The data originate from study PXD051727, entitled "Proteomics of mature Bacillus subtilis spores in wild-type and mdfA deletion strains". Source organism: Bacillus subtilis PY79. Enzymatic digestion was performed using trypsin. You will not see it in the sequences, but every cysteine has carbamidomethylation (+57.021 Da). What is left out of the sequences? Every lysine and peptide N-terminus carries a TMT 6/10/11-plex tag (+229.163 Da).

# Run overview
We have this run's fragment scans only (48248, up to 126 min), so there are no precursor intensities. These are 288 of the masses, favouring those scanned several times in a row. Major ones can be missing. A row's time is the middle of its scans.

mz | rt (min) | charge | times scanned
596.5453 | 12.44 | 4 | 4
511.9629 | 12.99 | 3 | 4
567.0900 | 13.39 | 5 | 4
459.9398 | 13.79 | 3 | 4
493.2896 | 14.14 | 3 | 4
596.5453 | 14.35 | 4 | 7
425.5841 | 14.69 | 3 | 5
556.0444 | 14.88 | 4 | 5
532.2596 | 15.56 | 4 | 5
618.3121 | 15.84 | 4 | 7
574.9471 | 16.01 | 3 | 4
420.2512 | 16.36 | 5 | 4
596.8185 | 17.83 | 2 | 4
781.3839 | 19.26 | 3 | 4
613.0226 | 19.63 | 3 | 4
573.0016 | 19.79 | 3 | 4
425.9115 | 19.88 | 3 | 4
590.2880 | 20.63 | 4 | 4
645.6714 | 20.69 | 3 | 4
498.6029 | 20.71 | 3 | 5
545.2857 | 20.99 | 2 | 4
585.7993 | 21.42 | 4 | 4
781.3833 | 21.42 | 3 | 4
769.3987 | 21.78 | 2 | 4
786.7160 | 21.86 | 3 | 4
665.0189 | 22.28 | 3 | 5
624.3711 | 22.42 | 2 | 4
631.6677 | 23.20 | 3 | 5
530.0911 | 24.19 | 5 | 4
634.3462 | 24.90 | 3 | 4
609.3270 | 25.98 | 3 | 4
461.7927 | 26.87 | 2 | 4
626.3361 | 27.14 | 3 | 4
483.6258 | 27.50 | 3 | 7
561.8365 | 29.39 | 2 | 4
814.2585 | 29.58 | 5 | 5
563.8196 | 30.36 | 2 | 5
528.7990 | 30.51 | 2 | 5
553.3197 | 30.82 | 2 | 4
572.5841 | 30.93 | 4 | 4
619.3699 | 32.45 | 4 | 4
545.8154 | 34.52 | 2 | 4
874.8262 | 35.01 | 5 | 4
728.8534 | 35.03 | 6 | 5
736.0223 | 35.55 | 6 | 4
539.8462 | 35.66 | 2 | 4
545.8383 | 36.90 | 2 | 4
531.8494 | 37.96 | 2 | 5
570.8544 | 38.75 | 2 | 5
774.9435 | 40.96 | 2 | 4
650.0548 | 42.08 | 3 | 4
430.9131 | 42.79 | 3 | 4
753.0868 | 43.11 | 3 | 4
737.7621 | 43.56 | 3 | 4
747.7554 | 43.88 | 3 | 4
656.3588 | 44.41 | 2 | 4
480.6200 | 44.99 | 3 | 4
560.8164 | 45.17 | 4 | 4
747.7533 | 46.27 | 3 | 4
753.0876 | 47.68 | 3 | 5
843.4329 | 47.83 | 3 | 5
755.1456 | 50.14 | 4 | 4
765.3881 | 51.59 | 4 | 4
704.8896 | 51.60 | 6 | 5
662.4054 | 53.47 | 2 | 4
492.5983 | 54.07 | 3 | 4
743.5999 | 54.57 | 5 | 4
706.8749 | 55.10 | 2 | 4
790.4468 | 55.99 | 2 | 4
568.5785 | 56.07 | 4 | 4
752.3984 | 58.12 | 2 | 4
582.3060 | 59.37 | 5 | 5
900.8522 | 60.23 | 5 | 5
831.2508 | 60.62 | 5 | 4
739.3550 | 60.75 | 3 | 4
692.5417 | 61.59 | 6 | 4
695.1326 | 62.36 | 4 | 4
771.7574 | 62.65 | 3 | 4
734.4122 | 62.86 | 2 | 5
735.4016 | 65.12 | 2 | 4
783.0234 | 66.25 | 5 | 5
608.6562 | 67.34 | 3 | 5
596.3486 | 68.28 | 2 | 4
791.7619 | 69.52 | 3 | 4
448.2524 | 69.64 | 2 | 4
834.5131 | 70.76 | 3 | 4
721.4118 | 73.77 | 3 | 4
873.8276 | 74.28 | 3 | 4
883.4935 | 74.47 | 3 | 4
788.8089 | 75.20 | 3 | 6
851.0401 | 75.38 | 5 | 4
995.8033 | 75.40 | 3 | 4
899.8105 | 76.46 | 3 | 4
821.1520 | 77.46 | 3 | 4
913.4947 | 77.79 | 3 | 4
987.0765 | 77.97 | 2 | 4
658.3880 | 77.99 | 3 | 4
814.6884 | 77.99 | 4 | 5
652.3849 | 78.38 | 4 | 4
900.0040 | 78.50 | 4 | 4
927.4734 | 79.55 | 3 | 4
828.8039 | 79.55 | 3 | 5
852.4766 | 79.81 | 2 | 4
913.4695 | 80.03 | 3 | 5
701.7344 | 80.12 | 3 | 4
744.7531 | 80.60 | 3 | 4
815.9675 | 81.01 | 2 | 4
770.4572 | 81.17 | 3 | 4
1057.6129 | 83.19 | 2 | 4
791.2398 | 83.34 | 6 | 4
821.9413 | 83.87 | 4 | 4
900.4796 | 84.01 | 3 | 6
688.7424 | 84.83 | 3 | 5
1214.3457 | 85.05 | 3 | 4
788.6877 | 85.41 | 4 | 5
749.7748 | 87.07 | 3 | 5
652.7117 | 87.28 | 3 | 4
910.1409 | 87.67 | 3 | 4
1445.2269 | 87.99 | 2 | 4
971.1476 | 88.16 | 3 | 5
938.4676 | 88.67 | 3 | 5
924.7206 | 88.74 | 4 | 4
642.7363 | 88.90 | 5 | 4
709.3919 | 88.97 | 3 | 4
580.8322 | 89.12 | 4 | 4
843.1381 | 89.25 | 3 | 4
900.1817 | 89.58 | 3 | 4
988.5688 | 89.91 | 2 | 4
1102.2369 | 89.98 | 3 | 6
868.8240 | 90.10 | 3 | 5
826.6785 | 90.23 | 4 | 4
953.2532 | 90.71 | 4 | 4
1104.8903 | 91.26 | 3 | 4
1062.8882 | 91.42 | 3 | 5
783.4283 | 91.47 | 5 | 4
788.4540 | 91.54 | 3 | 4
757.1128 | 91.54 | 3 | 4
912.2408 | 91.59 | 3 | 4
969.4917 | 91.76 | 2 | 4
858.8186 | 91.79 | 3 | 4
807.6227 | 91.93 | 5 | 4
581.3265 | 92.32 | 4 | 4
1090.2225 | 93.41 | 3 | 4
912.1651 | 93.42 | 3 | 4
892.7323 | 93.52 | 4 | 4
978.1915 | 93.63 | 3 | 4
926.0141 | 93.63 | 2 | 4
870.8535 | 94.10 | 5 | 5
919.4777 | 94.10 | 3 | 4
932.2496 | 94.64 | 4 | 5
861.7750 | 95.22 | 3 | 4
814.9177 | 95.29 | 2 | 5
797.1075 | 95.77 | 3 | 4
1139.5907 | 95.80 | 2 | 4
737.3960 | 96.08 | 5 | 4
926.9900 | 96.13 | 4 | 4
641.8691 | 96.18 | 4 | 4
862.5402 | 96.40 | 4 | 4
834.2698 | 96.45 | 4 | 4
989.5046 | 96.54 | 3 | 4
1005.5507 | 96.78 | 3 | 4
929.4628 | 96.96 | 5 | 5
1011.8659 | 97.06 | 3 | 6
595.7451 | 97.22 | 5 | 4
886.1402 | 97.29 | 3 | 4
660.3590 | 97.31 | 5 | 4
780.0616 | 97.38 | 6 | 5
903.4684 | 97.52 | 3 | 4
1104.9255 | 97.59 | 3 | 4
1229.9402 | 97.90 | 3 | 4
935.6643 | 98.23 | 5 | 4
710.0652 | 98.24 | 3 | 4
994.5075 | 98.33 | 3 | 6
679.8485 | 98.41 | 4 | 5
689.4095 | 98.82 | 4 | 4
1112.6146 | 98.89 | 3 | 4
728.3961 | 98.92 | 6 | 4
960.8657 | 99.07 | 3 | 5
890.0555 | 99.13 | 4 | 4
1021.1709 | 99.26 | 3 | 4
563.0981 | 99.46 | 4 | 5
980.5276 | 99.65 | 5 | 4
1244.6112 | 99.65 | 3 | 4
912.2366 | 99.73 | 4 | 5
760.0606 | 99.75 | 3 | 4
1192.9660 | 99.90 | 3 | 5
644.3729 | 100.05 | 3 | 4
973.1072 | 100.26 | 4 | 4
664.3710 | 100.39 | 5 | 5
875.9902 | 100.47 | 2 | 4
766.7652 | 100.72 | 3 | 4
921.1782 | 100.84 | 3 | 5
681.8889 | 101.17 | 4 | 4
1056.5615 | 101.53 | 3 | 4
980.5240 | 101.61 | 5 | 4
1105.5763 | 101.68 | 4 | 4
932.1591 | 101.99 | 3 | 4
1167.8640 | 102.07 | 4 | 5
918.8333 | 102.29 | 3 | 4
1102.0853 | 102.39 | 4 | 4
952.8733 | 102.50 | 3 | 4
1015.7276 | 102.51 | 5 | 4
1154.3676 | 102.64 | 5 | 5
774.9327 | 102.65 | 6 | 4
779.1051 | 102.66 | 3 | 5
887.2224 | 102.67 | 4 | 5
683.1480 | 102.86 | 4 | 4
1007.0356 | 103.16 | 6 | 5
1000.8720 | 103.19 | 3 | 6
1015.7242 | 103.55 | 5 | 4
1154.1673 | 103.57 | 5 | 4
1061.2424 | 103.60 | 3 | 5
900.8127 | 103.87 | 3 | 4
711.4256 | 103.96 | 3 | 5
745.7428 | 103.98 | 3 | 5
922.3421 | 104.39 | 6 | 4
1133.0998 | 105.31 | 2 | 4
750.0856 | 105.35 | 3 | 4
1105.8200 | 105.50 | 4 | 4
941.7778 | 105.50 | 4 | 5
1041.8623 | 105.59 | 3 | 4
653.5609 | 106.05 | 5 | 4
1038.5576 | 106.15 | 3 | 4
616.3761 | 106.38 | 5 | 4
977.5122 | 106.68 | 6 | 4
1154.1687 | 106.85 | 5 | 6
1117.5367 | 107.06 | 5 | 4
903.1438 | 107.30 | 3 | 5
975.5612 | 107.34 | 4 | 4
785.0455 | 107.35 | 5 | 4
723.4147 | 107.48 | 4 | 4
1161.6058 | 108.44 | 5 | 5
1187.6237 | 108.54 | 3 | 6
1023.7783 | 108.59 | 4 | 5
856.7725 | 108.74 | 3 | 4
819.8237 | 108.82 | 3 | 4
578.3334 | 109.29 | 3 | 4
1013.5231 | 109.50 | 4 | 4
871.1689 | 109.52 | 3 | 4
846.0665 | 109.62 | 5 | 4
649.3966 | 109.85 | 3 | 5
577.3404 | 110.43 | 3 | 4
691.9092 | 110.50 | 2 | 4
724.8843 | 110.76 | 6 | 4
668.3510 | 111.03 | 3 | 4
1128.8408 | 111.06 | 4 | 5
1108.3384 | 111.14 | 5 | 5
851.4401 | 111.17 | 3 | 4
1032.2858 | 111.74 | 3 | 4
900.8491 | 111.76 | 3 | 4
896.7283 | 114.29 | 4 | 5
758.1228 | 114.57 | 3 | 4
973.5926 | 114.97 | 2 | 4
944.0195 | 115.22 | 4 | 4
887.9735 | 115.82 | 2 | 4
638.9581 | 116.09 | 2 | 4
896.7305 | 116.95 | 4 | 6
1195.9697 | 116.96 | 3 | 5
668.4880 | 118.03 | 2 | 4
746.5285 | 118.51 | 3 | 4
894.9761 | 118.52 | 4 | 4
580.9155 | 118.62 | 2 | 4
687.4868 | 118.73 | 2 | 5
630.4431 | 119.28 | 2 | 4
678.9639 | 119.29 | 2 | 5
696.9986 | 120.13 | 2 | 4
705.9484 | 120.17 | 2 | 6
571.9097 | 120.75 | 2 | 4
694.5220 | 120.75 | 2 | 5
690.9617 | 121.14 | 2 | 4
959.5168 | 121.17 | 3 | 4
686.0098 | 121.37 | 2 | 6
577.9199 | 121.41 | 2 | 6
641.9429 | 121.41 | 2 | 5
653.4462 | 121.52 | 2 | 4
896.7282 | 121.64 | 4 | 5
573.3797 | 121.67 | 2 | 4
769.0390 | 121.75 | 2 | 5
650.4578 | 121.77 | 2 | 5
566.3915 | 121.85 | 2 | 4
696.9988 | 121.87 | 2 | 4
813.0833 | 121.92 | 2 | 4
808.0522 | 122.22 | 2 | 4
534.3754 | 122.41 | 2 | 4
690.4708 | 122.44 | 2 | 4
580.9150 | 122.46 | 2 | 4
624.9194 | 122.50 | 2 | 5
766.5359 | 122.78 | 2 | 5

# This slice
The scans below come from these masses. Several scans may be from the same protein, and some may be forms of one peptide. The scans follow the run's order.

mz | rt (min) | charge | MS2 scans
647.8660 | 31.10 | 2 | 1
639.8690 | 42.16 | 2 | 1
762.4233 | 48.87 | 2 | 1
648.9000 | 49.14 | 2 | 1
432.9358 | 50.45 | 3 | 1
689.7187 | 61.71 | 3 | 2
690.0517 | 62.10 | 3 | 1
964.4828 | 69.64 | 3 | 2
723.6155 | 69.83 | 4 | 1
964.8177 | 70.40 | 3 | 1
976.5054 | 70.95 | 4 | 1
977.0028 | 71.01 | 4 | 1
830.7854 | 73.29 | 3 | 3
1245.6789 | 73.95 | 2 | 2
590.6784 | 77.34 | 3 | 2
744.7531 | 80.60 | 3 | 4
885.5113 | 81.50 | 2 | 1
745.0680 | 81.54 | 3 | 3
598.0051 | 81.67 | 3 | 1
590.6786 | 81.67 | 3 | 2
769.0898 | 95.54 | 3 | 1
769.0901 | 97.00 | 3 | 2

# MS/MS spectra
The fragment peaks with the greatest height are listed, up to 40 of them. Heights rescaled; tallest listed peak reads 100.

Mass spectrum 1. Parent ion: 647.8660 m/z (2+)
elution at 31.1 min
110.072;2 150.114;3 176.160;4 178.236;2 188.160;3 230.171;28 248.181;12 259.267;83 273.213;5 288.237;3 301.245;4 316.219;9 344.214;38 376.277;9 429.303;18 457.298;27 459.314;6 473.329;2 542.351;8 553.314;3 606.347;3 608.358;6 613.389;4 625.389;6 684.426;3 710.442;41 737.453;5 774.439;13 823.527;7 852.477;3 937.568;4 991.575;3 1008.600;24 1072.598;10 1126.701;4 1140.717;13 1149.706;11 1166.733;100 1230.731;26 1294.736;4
Peak annotations: 376.277 (y1), 344.214 (b1), 457.298 (b2), 625.389 (b4), 459.314 (y2-64), 606.347 (y3-64), 774.439 (y5-64), 608.358 (b4-17), 316.219 (a1), 429.303 (a2), 230.171 (cleaved tag)
Proposed sequence: NLPAM(+15.99)M(+15.99)K 99%
From: Uncharacterized protein YqfQ (yqfQ, P54474)

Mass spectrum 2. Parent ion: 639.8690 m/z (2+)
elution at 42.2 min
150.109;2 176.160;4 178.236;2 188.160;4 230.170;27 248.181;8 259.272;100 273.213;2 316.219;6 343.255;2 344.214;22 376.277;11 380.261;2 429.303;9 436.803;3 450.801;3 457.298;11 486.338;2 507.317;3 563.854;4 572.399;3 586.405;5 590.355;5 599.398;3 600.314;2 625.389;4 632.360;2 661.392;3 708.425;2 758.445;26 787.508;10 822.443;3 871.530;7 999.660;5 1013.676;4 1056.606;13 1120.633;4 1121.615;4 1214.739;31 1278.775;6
Against scan 1, the neutral mass is about 15.99 Da lighter. The peaks in common include that scan's b1, b2, b4 and y1.
Peak annotations: 376.277 (y1), 507.317 (y2), 822.443 (y5), 344.214 (b1), 457.298 (b2), 625.389 (b4), 590.355 (y3-64), 661.392 (y4-64), 758.445 (y5-64), 871.530 (y6-64), 708.425 (b5-64), 316.219 (a1), 429.303 (a2), 230.170 (cleaved tag)
Proposed sequence: NLPAM(+15.99)MK 95%
From: Uncharacterized protein YqfQ (yqfQ, P54474)

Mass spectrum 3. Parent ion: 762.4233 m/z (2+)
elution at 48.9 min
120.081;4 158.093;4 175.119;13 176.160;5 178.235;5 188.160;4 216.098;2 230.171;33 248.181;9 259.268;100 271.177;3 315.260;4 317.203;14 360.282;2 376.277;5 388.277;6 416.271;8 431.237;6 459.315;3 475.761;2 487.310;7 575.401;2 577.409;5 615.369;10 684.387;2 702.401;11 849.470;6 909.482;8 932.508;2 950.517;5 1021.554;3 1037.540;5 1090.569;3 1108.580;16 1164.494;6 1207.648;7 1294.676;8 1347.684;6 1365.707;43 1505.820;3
Peak annotations: 175.119 (y1), 909.482 (y8), 1037.540 (y9), 1207.648 (y11), 317.203 (b1), 416.271 (b2), 487.310 (b3), 615.369 (b4), 702.401 (b5), 849.470 (b6), 950.517 (b7), 1021.554 (b8), 1108.580 (b9), 158.093 (y1-17), 271.177 (y2-17), 684.387 (b5-18), 932.508 (b7-18), 1090.569 (b9-18), 388.277 (a2), 459.315 (a3), 120.081 (imm(F)), 230.171 (cleaved tag)
Proposed sequence: SVAQSFTASQLR 99%
From: ATP-dependent helicase/deoxyribonuclease subunit B (addB, P23477)

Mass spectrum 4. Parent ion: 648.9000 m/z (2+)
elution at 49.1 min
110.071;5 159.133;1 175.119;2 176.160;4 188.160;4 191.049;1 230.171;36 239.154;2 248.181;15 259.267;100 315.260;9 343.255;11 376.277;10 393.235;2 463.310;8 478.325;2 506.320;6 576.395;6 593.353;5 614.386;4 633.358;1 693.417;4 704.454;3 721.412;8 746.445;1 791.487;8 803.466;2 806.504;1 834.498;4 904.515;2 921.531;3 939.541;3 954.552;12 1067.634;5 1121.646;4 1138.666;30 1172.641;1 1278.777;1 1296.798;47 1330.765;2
Peak annotations: 376.277 (y1), 463.310 (y2), 576.395 (y3), 704.454 (y4), 791.487 (y5), 954.552 (y6), 343.255 (b1), 506.320 (b2), 593.353 (b3), 721.412 (b4), 834.498 (b5), 921.531 (b6), 315.260 (a1), 478.325 (a2), 693.417 (a4), 806.504 (a5), 1296.798 (prec), 230.171 (cleaved tag)
Proposed sequence: LYSQLSK 99%
From: Uncharacterized protein YqfQ (yqfQ, P54474)

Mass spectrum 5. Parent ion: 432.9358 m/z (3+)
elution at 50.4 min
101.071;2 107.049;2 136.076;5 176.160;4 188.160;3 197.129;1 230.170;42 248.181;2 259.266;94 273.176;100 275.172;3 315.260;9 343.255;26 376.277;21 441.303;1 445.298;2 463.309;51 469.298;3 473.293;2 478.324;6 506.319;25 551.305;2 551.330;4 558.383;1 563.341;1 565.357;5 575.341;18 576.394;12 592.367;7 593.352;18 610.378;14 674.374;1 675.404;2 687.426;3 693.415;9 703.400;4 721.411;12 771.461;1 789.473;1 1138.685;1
The same neutral mass as scan 4, in a different charge state. The peaks in common include that scan's b1, b2, b3, b4, y1, y2 and y3.
Peak annotations: 376.277 (y1), 463.309 (y2), 576.394 (y3), 343.255 (b1), 506.319 (b2), 593.352 (b3), 721.411 (b4), 445.298 (y2-18), 558.383 (y3-18), 687.426 (y4-17), 575.341 (b3-18), 703.400 (b4-18), 315.260 (a1), 478.324 (a2), 565.357 (a3), 693.415 (a4), 101.071 (imm(Q)), 136.076 (imm(Y)), 230.170 (cleaved tag)
Proposed sequence: LYSQLSK 99%
From: Uncharacterized protein YqfQ (yqfQ, P54474)

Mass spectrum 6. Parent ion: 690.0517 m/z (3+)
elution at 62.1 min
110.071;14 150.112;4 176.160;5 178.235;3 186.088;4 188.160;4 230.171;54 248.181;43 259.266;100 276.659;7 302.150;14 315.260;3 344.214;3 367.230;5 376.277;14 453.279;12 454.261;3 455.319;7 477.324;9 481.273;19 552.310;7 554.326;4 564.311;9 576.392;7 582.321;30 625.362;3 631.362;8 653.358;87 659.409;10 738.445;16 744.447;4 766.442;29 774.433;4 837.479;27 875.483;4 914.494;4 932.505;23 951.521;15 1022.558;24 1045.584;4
Peak annotations: 302.150 (y2), 659.409 (y3), 774.433 (y4), 875.483 (y5), 932.505 (y6), 1045.584 (y7), 367.230 (b1), 454.261 (b2), 582.321 (b3), 653.358 (b4), 766.442 (b5), 837.479 (b6), 951.521 (b7), 1022.558 (b8), 914.494 (y6-18), 564.311 (b3-18), 554.326 (a3), 625.362 (a4), 738.445 (a5), 186.088 (int(AN)), 455.319 (int(KP)), 631.362 (int(GTDK)), 110.071 (imm(H)), 230.171 (cleaved tag)
Proposed sequence: HSQALANALGTDKPW at M+1 99%
From: Uncharacterized acyl-CoA thioester hydrolase YkhA (ykhA, P49851)

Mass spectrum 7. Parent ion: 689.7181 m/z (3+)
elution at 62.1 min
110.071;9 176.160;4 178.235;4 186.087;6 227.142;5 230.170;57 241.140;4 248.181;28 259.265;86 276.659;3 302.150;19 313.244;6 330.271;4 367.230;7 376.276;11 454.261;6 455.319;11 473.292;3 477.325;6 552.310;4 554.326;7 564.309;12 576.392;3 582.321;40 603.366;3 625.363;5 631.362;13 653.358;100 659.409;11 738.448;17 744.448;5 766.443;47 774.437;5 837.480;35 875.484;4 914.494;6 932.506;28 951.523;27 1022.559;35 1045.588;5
Peak annotations: 302.150 (y2), 659.409 (y3), 774.437 (y4), 875.484 (y5), 932.506 (y6), 1045.588 (y7), 367.230 (b1), 454.261 (b2), 582.321 (b3), 653.358 (b4), 766.443 (b5), 837.480 (b6), 951.523 (b7), 1022.559 (b8), 914.494 (y6-18), 564.309 (b3-18), 554.326 (a3), 625.363 (a4), 738.448 (a5), 186.087 (int(AN)), 455.319 (int(KP)), 473.292 (int(DK)), 631.362 (int(GTDK)), 110.071 (imm(H)), 230.170 (cleaved tag)
Proposed sequence: HSQALANALGTDKPW 99%
From: Uncharacterized acyl-CoA thioester hydrolase YkhA (ykhA, P49851)

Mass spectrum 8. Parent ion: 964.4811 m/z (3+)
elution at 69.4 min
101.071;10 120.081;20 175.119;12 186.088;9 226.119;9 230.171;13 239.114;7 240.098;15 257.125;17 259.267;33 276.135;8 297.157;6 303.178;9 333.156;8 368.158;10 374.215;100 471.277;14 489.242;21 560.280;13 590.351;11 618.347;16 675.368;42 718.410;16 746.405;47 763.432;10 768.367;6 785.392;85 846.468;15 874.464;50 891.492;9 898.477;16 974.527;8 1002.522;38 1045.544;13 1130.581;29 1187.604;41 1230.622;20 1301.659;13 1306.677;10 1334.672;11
Peak annotations: 175.119 (y1), 303.178 (y3), 374.215 (y4), 489.242 (y5), 560.280 (y6), 785.392 (y8), 898.477 (y9), 1045.544 (y10), 1230.622 (y12), 1301.659 (y13), 471.277 (b3), 618.347 (b4), 675.368 (b5), 746.405 (b6), 874.464 (b7), 1002.522 (b8), 1130.581 (b9), 1187.604 (b10), 1334.672 (b11), 768.367 (y8-17), 590.351 (a4), 718.410 (a6), 846.468 (a7), 974.527 (a8), 1306.677 (a11), 186.088 (int(QG)), 226.119 (int(PQ)), 257.125 (int(QQ)), 276.135 (int(FQ)), 297.157 (int(PQA)), 333.156 (int(QGF)), 101.071 (imm(Q)), 120.081 (imm(F)), 230.171 (cleaved tag)
Proposed sequence: GPSFGAQQQGFQQAGQFLPQAN(+0.98)AGAR 99%
From: Uncharacterized protein YqfQ (yqfQ, P54474)

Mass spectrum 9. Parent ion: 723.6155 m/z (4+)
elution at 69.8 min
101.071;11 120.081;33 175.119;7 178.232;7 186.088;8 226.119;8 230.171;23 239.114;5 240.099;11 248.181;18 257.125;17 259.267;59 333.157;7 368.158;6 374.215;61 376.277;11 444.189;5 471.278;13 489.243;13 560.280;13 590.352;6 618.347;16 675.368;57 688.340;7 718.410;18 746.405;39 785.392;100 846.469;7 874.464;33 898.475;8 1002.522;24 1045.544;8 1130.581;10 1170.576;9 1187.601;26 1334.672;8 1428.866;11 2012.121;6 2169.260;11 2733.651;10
The same neutral mass as scan 8, at another charge and at about the same time. Shared peaks include scan 8's b11, y1, y4, y5, y6, y8, y9 and y10.
Peak annotations: 175.119 (y1), 374.215 (y4), 489.243 (y5), 560.280 (y6), 688.340 (y7), 785.392 (y8), 898.475 (y9), 1045.544 (y10), 471.278 (b3), 618.347 (b4), 675.368 (b5), 746.405 (b6), 874.464 (b7), 1002.522 (b8), 1130.581 (b9), 1187.601 (b10), 1334.672 (b11), 1170.576 (b10-17), 590.352 (a4), 718.410 (a6), 846.469 (a7), 186.088 (int(QG)), 226.119 (int(PQ)), 257.125 (int(QQ)), 333.157 (int(QGF)), 101.071 (imm(Q)), 120.081 (imm(F)), 230.171 (cleaved tag)
Proposed sequence: GPSFGAQQQGFQQAGQFLPQAN(+0.98)AGAR 99%
From: Uncharacterized protein YqfQ (yqfQ, P54474)

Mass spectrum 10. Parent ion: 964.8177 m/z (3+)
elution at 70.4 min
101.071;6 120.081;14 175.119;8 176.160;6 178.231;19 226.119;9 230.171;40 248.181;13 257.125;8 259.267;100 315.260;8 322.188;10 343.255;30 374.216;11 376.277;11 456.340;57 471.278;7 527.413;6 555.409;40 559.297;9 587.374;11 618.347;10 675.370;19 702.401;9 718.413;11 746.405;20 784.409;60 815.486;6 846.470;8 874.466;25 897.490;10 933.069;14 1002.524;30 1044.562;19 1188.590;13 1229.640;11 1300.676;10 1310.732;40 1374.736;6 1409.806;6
Peak annotations: 175.119 (y1), 374.216 (y4), 559.297 (y6), 784.409 (y8), 897.490 (y9), 1044.562 (y10), 1229.640 (y12), 1300.676 (y13), 471.278 (b3), 618.347 (b4), 675.370 (b5), 746.405 (b6), 874.466 (b7), 1002.524 (b8), 1188.590 (b10), 718.413 (a6), 846.470 (a7), 257.125 (int(GAQ)), 101.071 (imm(Q)), 120.081 (imm(F)), 230.171 (cleaved tag)
Proposed sequence: GPSFGAQQQ(+0.98)GFQQAGQFLPQANAGAR at M+1 85% / another sequence or form 15%
From: Uncharacterized protein YqfQ (yqfQ, P54474)

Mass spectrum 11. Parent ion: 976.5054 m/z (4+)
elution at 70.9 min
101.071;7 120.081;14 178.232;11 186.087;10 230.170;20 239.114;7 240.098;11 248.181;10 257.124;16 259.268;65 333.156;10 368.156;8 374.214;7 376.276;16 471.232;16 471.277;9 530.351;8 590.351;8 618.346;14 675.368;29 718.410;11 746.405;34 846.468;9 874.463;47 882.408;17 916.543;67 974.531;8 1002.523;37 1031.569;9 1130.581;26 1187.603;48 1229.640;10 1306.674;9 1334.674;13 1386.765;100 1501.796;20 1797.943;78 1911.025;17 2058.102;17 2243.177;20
Against scan 9, this peptide measures about 1011.56 Da heavier. Recurring here: that scan's b4, b5, b6, b7, b8, b9, b10 and b11.
Peak annotations: 376.276 (y1), 916.543 (y9), 1031.569 (y10), 1386.765 (y14), 471.277 (b3), 618.346 (b4), 675.368 (b5), 746.405 (b6), 874.463 (b7), 1002.523 (b8), 1130.581 (b9), 1187.603 (b10), 1334.674 (b11), 590.351 (a4), 718.410 (a6), 846.468 (a7), 974.531 (a8), 1306.674 (a11), 186.087 (int(QG)), 257.124 (int(QQ)), 333.156 (int(QGF)), 101.071 (imm(Q)), 120.081 (imm(F)), 230.170 (cleaved tag)
Proposed sequence: GPSFGAQQQGFQQAGQFLPQANAGARN(+0.98)GAGAGGGLK 85% / another sequence or form 15%
From: Uncharacterized protein YqfQ (yqfQ, P54474)

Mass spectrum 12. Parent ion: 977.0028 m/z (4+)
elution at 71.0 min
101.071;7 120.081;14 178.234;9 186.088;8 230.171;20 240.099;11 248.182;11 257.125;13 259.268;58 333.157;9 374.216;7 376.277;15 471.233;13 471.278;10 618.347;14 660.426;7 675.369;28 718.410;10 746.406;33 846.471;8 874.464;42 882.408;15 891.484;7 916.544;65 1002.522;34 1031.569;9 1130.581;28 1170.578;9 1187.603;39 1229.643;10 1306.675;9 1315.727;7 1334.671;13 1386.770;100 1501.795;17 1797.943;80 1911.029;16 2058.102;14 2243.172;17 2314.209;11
Peak annotations: 376.277 (y1), 660.426 (y5), 916.544 (y9), 1031.569 (y10), 1315.727 (y13), 1386.770 (y14), 471.278 (b3), 618.347 (b4), 675.369 (b5), 746.406 (b6), 874.464 (b7), 1002.522 (b8), 1130.581 (b9), 1187.603 (b10), 1334.671 (b11), 1170.578 (b10-17), 718.410 (a6), 846.471 (a7), 1306.675 (a11), 186.088 (int(QG)), 257.125 (int(QQ)), 333.157 (int(QGF)), 101.071 (imm(Q)), 120.081 (imm(F)), 230.171 (cleaved tag)
Proposed sequence: GPSFGAQQQGFQQAGQFLPQANAGARN(+0.98)GAGAGGGLK at M+2 90%
From: Uncharacterized protein YqfQ (yqfQ, P54474)

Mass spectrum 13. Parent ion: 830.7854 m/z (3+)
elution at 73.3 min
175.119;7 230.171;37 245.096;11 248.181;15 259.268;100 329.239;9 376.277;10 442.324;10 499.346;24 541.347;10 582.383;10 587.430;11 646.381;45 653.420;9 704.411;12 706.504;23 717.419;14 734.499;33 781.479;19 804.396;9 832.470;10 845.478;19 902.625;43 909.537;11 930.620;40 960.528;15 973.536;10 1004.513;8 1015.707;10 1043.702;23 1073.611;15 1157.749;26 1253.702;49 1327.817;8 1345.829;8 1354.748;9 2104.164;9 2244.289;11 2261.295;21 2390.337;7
Peak annotations: 175.119 (y1), 541.347 (y5), 704.411 (y6), 832.470 (y7), 960.528 (y8), 1073.611 (y9), 329.239 (b1), 442.324 (b2), 499.346 (b3), 646.381 (b4), 717.419 (b5), 845.478 (b6), 973.536 (b7), 1253.702 (y11-64), 1354.748 (y12-64), 582.383 (b4-64), 653.420 (b5-64), 781.479 (b6-64), 909.537 (b7-64), 230.171 (cleaved tag)
Proposed sequence: VLGM(+15.99)AQQVTPM(+15.99)IQQYGPLVR 99%
From: Uncharacterized protein YqfQ (yqfQ, P54474)

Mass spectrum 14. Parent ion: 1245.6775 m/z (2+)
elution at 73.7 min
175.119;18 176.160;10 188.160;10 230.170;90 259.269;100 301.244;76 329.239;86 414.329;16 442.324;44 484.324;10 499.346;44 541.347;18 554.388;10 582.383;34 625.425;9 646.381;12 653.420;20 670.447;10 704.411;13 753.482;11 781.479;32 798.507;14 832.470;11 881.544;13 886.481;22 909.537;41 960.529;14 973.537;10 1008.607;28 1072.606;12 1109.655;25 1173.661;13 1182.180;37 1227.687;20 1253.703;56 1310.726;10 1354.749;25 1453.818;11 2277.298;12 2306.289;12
The same neutral mass as scan 13, in a different charge state and at about the same time. Shared peaks include scan 13's b3, b4, b7, y1, y5, y6, y7 and y8.
Peak annotations: 175.119 (y1), 484.324 (y4), 541.347 (y5), 704.411 (y6), 832.470 (y7), 960.529 (y8), 329.239 (b1), 442.324 (b2), 499.346 (b3), 646.381 (b4), 973.537 (b7), 1072.606 (b8), 1173.661 (b9), 1253.703 (y11-64), 1354.749 (y12-64), 1453.818 (y13-64), 582.383 (b4-64), 653.420 (b5-64), 781.479 (b6-64), 909.537 (b7-64), 1008.607 (b8-64), 1109.655 (b9-64), 301.244 (a1), 414.329 (a2), 230.170 (cleaved tag)
Proposed sequence: VLGM(+15.99)AQQVTPM(+15.99)IQQYGPLVR 99%
From: Uncharacterized protein YqfQ (yqfQ, P54474)

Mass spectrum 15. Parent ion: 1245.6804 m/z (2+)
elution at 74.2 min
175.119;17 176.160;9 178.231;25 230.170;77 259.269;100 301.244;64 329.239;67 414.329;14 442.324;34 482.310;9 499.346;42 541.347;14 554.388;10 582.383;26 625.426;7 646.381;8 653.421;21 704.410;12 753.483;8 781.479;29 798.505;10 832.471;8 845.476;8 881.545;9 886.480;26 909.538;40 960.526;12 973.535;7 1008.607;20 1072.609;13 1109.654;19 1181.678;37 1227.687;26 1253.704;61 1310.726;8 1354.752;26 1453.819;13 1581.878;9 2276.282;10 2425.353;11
The same precursor as scan 14 and at about the same time. Recurring here: that scan's b4, b7, b8, y1, y5, y6, y7 and y8.
Peak annotations: 175.119 (y1), 541.347 (y5), 704.410 (y6), 832.471 (y7), 960.526 (y8), 329.239 (b1), 442.324 (b2), 499.346 (b3), 646.381 (b4), 845.476 (b6), 973.535 (b7), 1072.609 (b8), 1253.704 (y11-64), 1354.752 (y12-64), 1453.819 (y13-64), 1581.878 (y14-64), 582.383 (b4-64), 653.421 (b5-64), 781.479 (b6-64), 909.538 (b7-64), 1008.607 (b8-64), 1109.654 (b9-64), 301.244 (a1), 414.329 (a2), 230.170 (cleaved tag)
Proposed sequence: VLGM(+15.99)AQQVTPM(+15.99)IQQYGPLVR 99%
From: Uncharacterized protein YqfQ (yqfQ, P54474)

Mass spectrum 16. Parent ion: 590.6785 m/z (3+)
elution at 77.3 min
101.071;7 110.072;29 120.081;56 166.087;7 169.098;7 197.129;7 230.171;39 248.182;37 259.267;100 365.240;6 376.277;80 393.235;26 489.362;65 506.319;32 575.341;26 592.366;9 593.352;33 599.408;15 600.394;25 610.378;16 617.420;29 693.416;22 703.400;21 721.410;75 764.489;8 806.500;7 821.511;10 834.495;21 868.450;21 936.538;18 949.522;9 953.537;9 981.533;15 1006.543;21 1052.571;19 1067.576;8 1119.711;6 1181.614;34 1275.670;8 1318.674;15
Peak annotations: 376.277 (y1), 489.362 (y2), 617.420 (y3), 764.489 (y4), 821.511 (y5), 936.538 (y6), 393.235 (b1), 506.319 (b2), 593.352 (b3), 721.410 (b4), 834.495 (b5), 949.522 (b6), 1006.543 (b7), 599.408 (y3-18), 600.394 (y3-17), 575.341 (b3-18), 703.400 (b4-18), 365.240 (a1), 693.416 (a4), 806.500 (a5), 101.071 (imm(Q)), 120.081 (imm(F)), 230.171 (cleaved tag)
Proposed sequence: YLSQIDGFQLK 99%
From: Transcriptional regulatory protein MalR (malR, O05251)

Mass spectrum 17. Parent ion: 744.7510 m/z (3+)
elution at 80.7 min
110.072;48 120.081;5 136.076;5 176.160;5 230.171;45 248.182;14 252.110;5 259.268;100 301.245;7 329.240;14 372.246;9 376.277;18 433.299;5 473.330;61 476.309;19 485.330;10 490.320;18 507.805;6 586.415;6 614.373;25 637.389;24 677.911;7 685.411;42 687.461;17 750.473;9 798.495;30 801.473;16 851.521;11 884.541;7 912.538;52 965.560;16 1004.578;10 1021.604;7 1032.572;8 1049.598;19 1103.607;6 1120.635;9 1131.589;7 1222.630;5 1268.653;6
Peak annotations: 376.277 (y1), 433.299 (y2), 490.320 (y3), 637.389 (y4), 750.473 (y5), 851.521 (y6), 965.560 (y7), 329.240 (b1), 476.309 (b2), 801.473 (b5), 301.245 (a1), 110.072 (imm(H)), 120.081 (imm(F)), 230.171 (cleaved tag)
Proposed sequence: VFPLDTNNHNTLFGGK 90%
From: Uncharacterized acyl-CoA thioester hydrolase YkhA (ykhA, P49851)

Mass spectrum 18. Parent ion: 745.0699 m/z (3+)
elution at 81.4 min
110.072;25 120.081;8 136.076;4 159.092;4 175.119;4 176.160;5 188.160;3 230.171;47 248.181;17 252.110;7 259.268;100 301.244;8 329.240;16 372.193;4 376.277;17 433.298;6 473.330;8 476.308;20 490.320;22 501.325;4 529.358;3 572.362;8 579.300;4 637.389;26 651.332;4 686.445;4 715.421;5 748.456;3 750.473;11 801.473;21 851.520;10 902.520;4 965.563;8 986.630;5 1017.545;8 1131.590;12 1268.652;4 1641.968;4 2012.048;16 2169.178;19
Compared with scan 17, this peptide measures about 0.96 Da heavier. Shared peaks include that scan's b5, y1, y2, y3, y4, y5, y6 and y7.
Peak annotations: 376.277 (y1), 433.298 (y2), 490.320 (y3), 637.389 (y4), 750.473 (y5), 851.520 (y6), 965.563 (y7), 329.240 (b1), 476.308 (b2), 686.445 (b4), 801.473 (b5), 902.520 (b6), 1017.545 (b7), 1131.590 (b8), 1268.652 (b9), 301.244 (a1), 252.110 (int(NH)), 110.072 (imm(H)), 120.081 (imm(F)), 230.171 (cleaved tag)
Proposed sequence: VFPLDTN(+0.98)NHNTLFGGK 90% / VFPLDTNN(+0.98)HNTLFGGK 5%
The fragments leave the site open.
From: Uncharacterized acyl-CoA thioester hydrolase YkhA (ykhA, P49851)

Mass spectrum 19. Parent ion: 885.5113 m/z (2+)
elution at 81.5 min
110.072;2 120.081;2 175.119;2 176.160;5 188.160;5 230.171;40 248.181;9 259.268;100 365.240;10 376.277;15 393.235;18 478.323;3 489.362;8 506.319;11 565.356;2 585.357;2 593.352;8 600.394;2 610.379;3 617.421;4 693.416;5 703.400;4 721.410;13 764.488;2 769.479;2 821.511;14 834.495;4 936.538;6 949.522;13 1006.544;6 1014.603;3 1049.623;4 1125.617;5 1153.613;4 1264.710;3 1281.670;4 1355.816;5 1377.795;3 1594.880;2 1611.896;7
The same neutral mass as scan 16, at another charge, but 4 min later. Shared peaks include that scan's b6, b7, y1, y2, y3, y4, y5 and y6.
Peak annotations: 376.277 (y1), 489.362 (y2), 617.421 (y3), 764.488 (y4), 821.511 (y5), 936.538 (y6), 1049.623 (y7), 1264.710 (y9), 1377.795 (y10), 393.235 (b1), 506.319 (b2), 593.352 (b3), 721.410 (b4), 834.495 (b5), 949.522 (b6), 1006.544 (b7), 1153.613 (b8), 1281.670 (b9), 600.394 (y3-17), 703.400 (b4-18), 365.240 (a1), 478.323 (a2), 565.356 (a3), 693.416 (a4), 1125.617 (a8), 120.081 (imm(F)), 230.171 (cleaved tag)
Proposed sequence: YLSQIDGFQLK 99%
From: Transcriptional regulatory protein MalR (malR, O05251)

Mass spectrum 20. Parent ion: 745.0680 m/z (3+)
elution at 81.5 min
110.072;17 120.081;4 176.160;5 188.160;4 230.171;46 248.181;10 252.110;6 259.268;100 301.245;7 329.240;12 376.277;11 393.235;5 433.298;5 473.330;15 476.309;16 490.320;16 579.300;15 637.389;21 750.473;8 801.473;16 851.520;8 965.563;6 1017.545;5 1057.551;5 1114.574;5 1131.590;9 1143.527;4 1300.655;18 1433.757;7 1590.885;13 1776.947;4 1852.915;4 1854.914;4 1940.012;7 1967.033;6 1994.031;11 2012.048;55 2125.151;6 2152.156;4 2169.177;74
Same precursor as scan 18 and at about the same time. Shared peaks include scan 18's b8, y1, y2, y3, y4, y5, y6 and y7.
Peak annotations: 376.277 (y1), 433.298 (y2), 490.320 (y3), 637.389 (y4), 750.473 (y5), 851.520 (y6), 965.563 (y7), 329.240 (b1), 476.309 (b2), 801.473 (b5), 1017.545 (b7), 1131.590 (b8), 1114.574 (b8-17), 301.245 (a1), 110.072 (imm(H)), 120.081 (imm(F)), 230.171 (cleaved tag)
Proposed sequence: VFPLDTN(+0.98)NHNTLFGGK 90% / VFPLDTNN(+0.98)HNTLFGGK 5%
The fragments leave the site open.
From: Uncharacterized acyl-CoA thioester hydrolase YkhA (ykhA, P49851)

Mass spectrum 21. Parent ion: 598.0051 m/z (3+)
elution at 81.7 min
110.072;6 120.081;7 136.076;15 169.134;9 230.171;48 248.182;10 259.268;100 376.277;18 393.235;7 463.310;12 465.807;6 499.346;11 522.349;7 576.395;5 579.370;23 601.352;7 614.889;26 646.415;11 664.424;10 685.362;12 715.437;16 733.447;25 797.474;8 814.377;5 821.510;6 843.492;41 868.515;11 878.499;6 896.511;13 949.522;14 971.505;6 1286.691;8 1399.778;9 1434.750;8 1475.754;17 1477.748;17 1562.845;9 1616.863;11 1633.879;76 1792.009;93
Peak annotations: 376.277 (y1), 821.510 (y5), 1286.691 (y9), 1399.778 (y10), 393.235 (b1), 971.505 (b6), 896.511 (prec(2+)), 1792.009 (prec), 120.081 (imm(F)), 136.076 (imm(Y)), 230.171 (cleaved tag)
Proposed sequence: YLSQIDGFQLK with a sodium ion in place of a proton (+21.982 Da); the site is not settled 40% / another sequence or form 60%
From: Transcriptional regulatory protein MalR (malR, O05251), if the peptide is right

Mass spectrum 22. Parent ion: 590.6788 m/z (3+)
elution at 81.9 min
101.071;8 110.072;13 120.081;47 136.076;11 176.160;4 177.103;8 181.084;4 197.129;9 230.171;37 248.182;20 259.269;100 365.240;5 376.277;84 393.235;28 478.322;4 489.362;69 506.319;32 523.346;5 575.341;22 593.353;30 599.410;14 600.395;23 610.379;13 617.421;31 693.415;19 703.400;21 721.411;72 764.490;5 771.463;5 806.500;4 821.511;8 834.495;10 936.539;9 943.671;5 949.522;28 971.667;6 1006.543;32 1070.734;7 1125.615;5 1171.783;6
Same precursor as scan 16, but 5 min later. Recurring here: that scan's b6, b7, y1, y2, y3, y4, y5 and y6.
Peak annotations: 376.277 (y1), 489.362 (y2), 617.421 (y3), 764.490 (y4), 821.511 (y5), 936.539 (y6), 393.235 (b1), 506.319 (b2), 593.353 (b3), 721.411 (b4), 834.495 (b5), 949.522 (b6), 1006.543 (b7), 599.410 (y3-18), 600.395 (y3-17), 575.341 (b3-18), 703.400 (b4-18), 365.240 (a1), 478.322 (a2), 693.415 (a4), 806.500 (a5), 101.071 (imm(Q)), 120.081 (imm(F)), 136.076 (imm(Y)), 230.171 (cleaved tag)
Proposed sequence: YLSQIDGFQLK 99%
From: Transcriptional regulatory protein MalR (malR, O05251)

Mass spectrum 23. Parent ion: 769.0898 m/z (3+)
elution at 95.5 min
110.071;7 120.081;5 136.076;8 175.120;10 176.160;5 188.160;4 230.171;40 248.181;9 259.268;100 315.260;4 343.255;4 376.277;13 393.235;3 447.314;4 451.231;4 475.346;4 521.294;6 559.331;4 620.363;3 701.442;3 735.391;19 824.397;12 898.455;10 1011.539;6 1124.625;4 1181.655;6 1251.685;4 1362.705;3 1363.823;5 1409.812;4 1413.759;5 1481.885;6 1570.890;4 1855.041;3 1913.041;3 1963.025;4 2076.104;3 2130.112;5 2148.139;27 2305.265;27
Peak annotations: 175.120 (y1), 451.231 (y3), 824.397 (y6), 1181.655 (y7), 1570.890 (y10), 1913.041 (y14), 393.235 (b1), 521.294 (b3), 620.363 (b4), 735.391 (b5), 898.455 (b6), 1011.539 (b7), 1124.625 (b8), 1481.885 (b9), 1855.041 (b12), 2305.265 (prec), 120.081 (imm(F)), 136.076 (imm(Y)), 230.171 (cleaved tag)
Proposed sequence: YGAVDYLIKPFEFER 99%
From: Transcriptional regulatory protein MalR (malR, O05251)

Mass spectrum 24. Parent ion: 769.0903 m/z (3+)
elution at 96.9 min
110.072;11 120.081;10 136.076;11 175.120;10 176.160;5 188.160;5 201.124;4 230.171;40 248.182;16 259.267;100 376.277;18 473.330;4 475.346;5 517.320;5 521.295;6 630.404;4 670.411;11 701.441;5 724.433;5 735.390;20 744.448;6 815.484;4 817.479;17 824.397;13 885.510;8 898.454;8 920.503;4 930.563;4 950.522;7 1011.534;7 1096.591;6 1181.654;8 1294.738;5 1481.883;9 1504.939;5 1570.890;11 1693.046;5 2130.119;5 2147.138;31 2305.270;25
Same precursor as scan 23. Recurring here: scan 23's b5, b6, b7, b9, y1, y6, y7 and y10.
Peak annotations: 175.120 (y1), 824.397 (y6), 1181.654 (y7), 1294.738 (y8), 1570.890 (y10), 521.295 (b3), 735.390 (b5), 898.454 (b6), 1011.534 (b7), 1481.883 (b9), 2305.270 (prec), 120.081 (imm(F)), 136.076 (imm(Y)), 230.171 (cleaved tag)
Proposed sequence: YGAVDYLIKPFEFER 99%
From: Transcriptional regulatory protein MalR (malR, O05251)
Apparently also in the isolation window: VTSLNASVAAGLLM(+15.99)YEVYR (3+), giving 517.320 (b3), 630.404 (b4), 744.448 (b5), 815.484 (b6)

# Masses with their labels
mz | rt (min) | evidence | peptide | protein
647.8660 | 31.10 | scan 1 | NLPAM(+15.99)M(+15.99)K | yqfQ
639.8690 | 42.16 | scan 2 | NLPAM(+15.99)MK | yqfQ
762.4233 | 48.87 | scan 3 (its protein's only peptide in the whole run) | SVAQSFTASQLR | addB (rests on one peptide)
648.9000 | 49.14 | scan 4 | LYSQLSK | yqfQ
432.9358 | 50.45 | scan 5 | LYSQLSK | yqfQ
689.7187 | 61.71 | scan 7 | HSQALANALGTDKPW | ykhA
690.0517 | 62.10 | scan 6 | HSQALANALGTDKPW at M+1 | ykhA
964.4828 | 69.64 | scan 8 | GPSFGAQQQGFQQAGQFLPQAN(+0.98)AGAR | yqfQ
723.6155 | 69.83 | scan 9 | GPSFGAQQQGFQQAGQFLPQAN(+0.98)AGAR | yqfQ
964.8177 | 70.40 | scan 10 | GPSFGAQQQ(+0.98)GFQQAGQFLPQANAGAR at M+1 | yqfQ
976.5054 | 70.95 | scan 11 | GPSFGAQQQGFQQAGQFLPQANAGARN(+0.98)GAGAGGGLK | yqfQ
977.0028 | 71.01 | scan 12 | GPSFGAQQQGFQQAGQFLPQANAGARN(+0.98)GAGAGGGLK at M+2 | yqfQ
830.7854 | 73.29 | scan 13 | VLGM(+15.99)AQQVTPM(+15.99)IQQYGPLVR | yqfQ
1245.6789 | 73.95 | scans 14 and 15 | VLGM(+15.99)AQQVTPM(+15.99)IQQYGPLVR | yqfQ
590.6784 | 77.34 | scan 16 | YLSQIDGFQLK | malR
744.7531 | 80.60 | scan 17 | VFPLDTNNHNTLFGGK | ykhA
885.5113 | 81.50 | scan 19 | YLSQIDGFQLK | malR
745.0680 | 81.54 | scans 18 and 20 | VFPLDTN(+0.98)NHNTLFGGK (site uncertain) | ykhA
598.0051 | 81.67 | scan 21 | YLSQIDGFQLK plus a sodium ion in place of a proton (+21.982 Da), site not determined (only a guess) | malR, if the peptide is right
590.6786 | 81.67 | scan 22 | YLSQIDGFQLK | malR
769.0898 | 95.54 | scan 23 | YGAVDYLIKPFEFER | malR
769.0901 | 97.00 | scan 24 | YGAVDYLIKPFEFER | malR

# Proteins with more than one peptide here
- Scans 1, 2, 4, 5, 8, 9, 10, 11, 12, 13, 14 and 15: 5 peptides of Uncharacterized protein YqfQ (yqfQ, P54474). These scans cover residues 35-70 and 126-159 of its 247 residues.
- Scans 6, 7, 17, 18 and 20: 2 peptides of Uncharacterized acyl-CoA thioester hydrolase YkhA (ykhA, P49851). These scans cover residues 20-35 and 158-172 of its 172 residues.
- Scans 16, 19, 22, 23 and 24: 2 peptides of Transcriptional regulatory protein MalR (malR, O05251). These scans cover residues 20-30 and 96-110 of its 235 residues. Scan 21 may belong here too.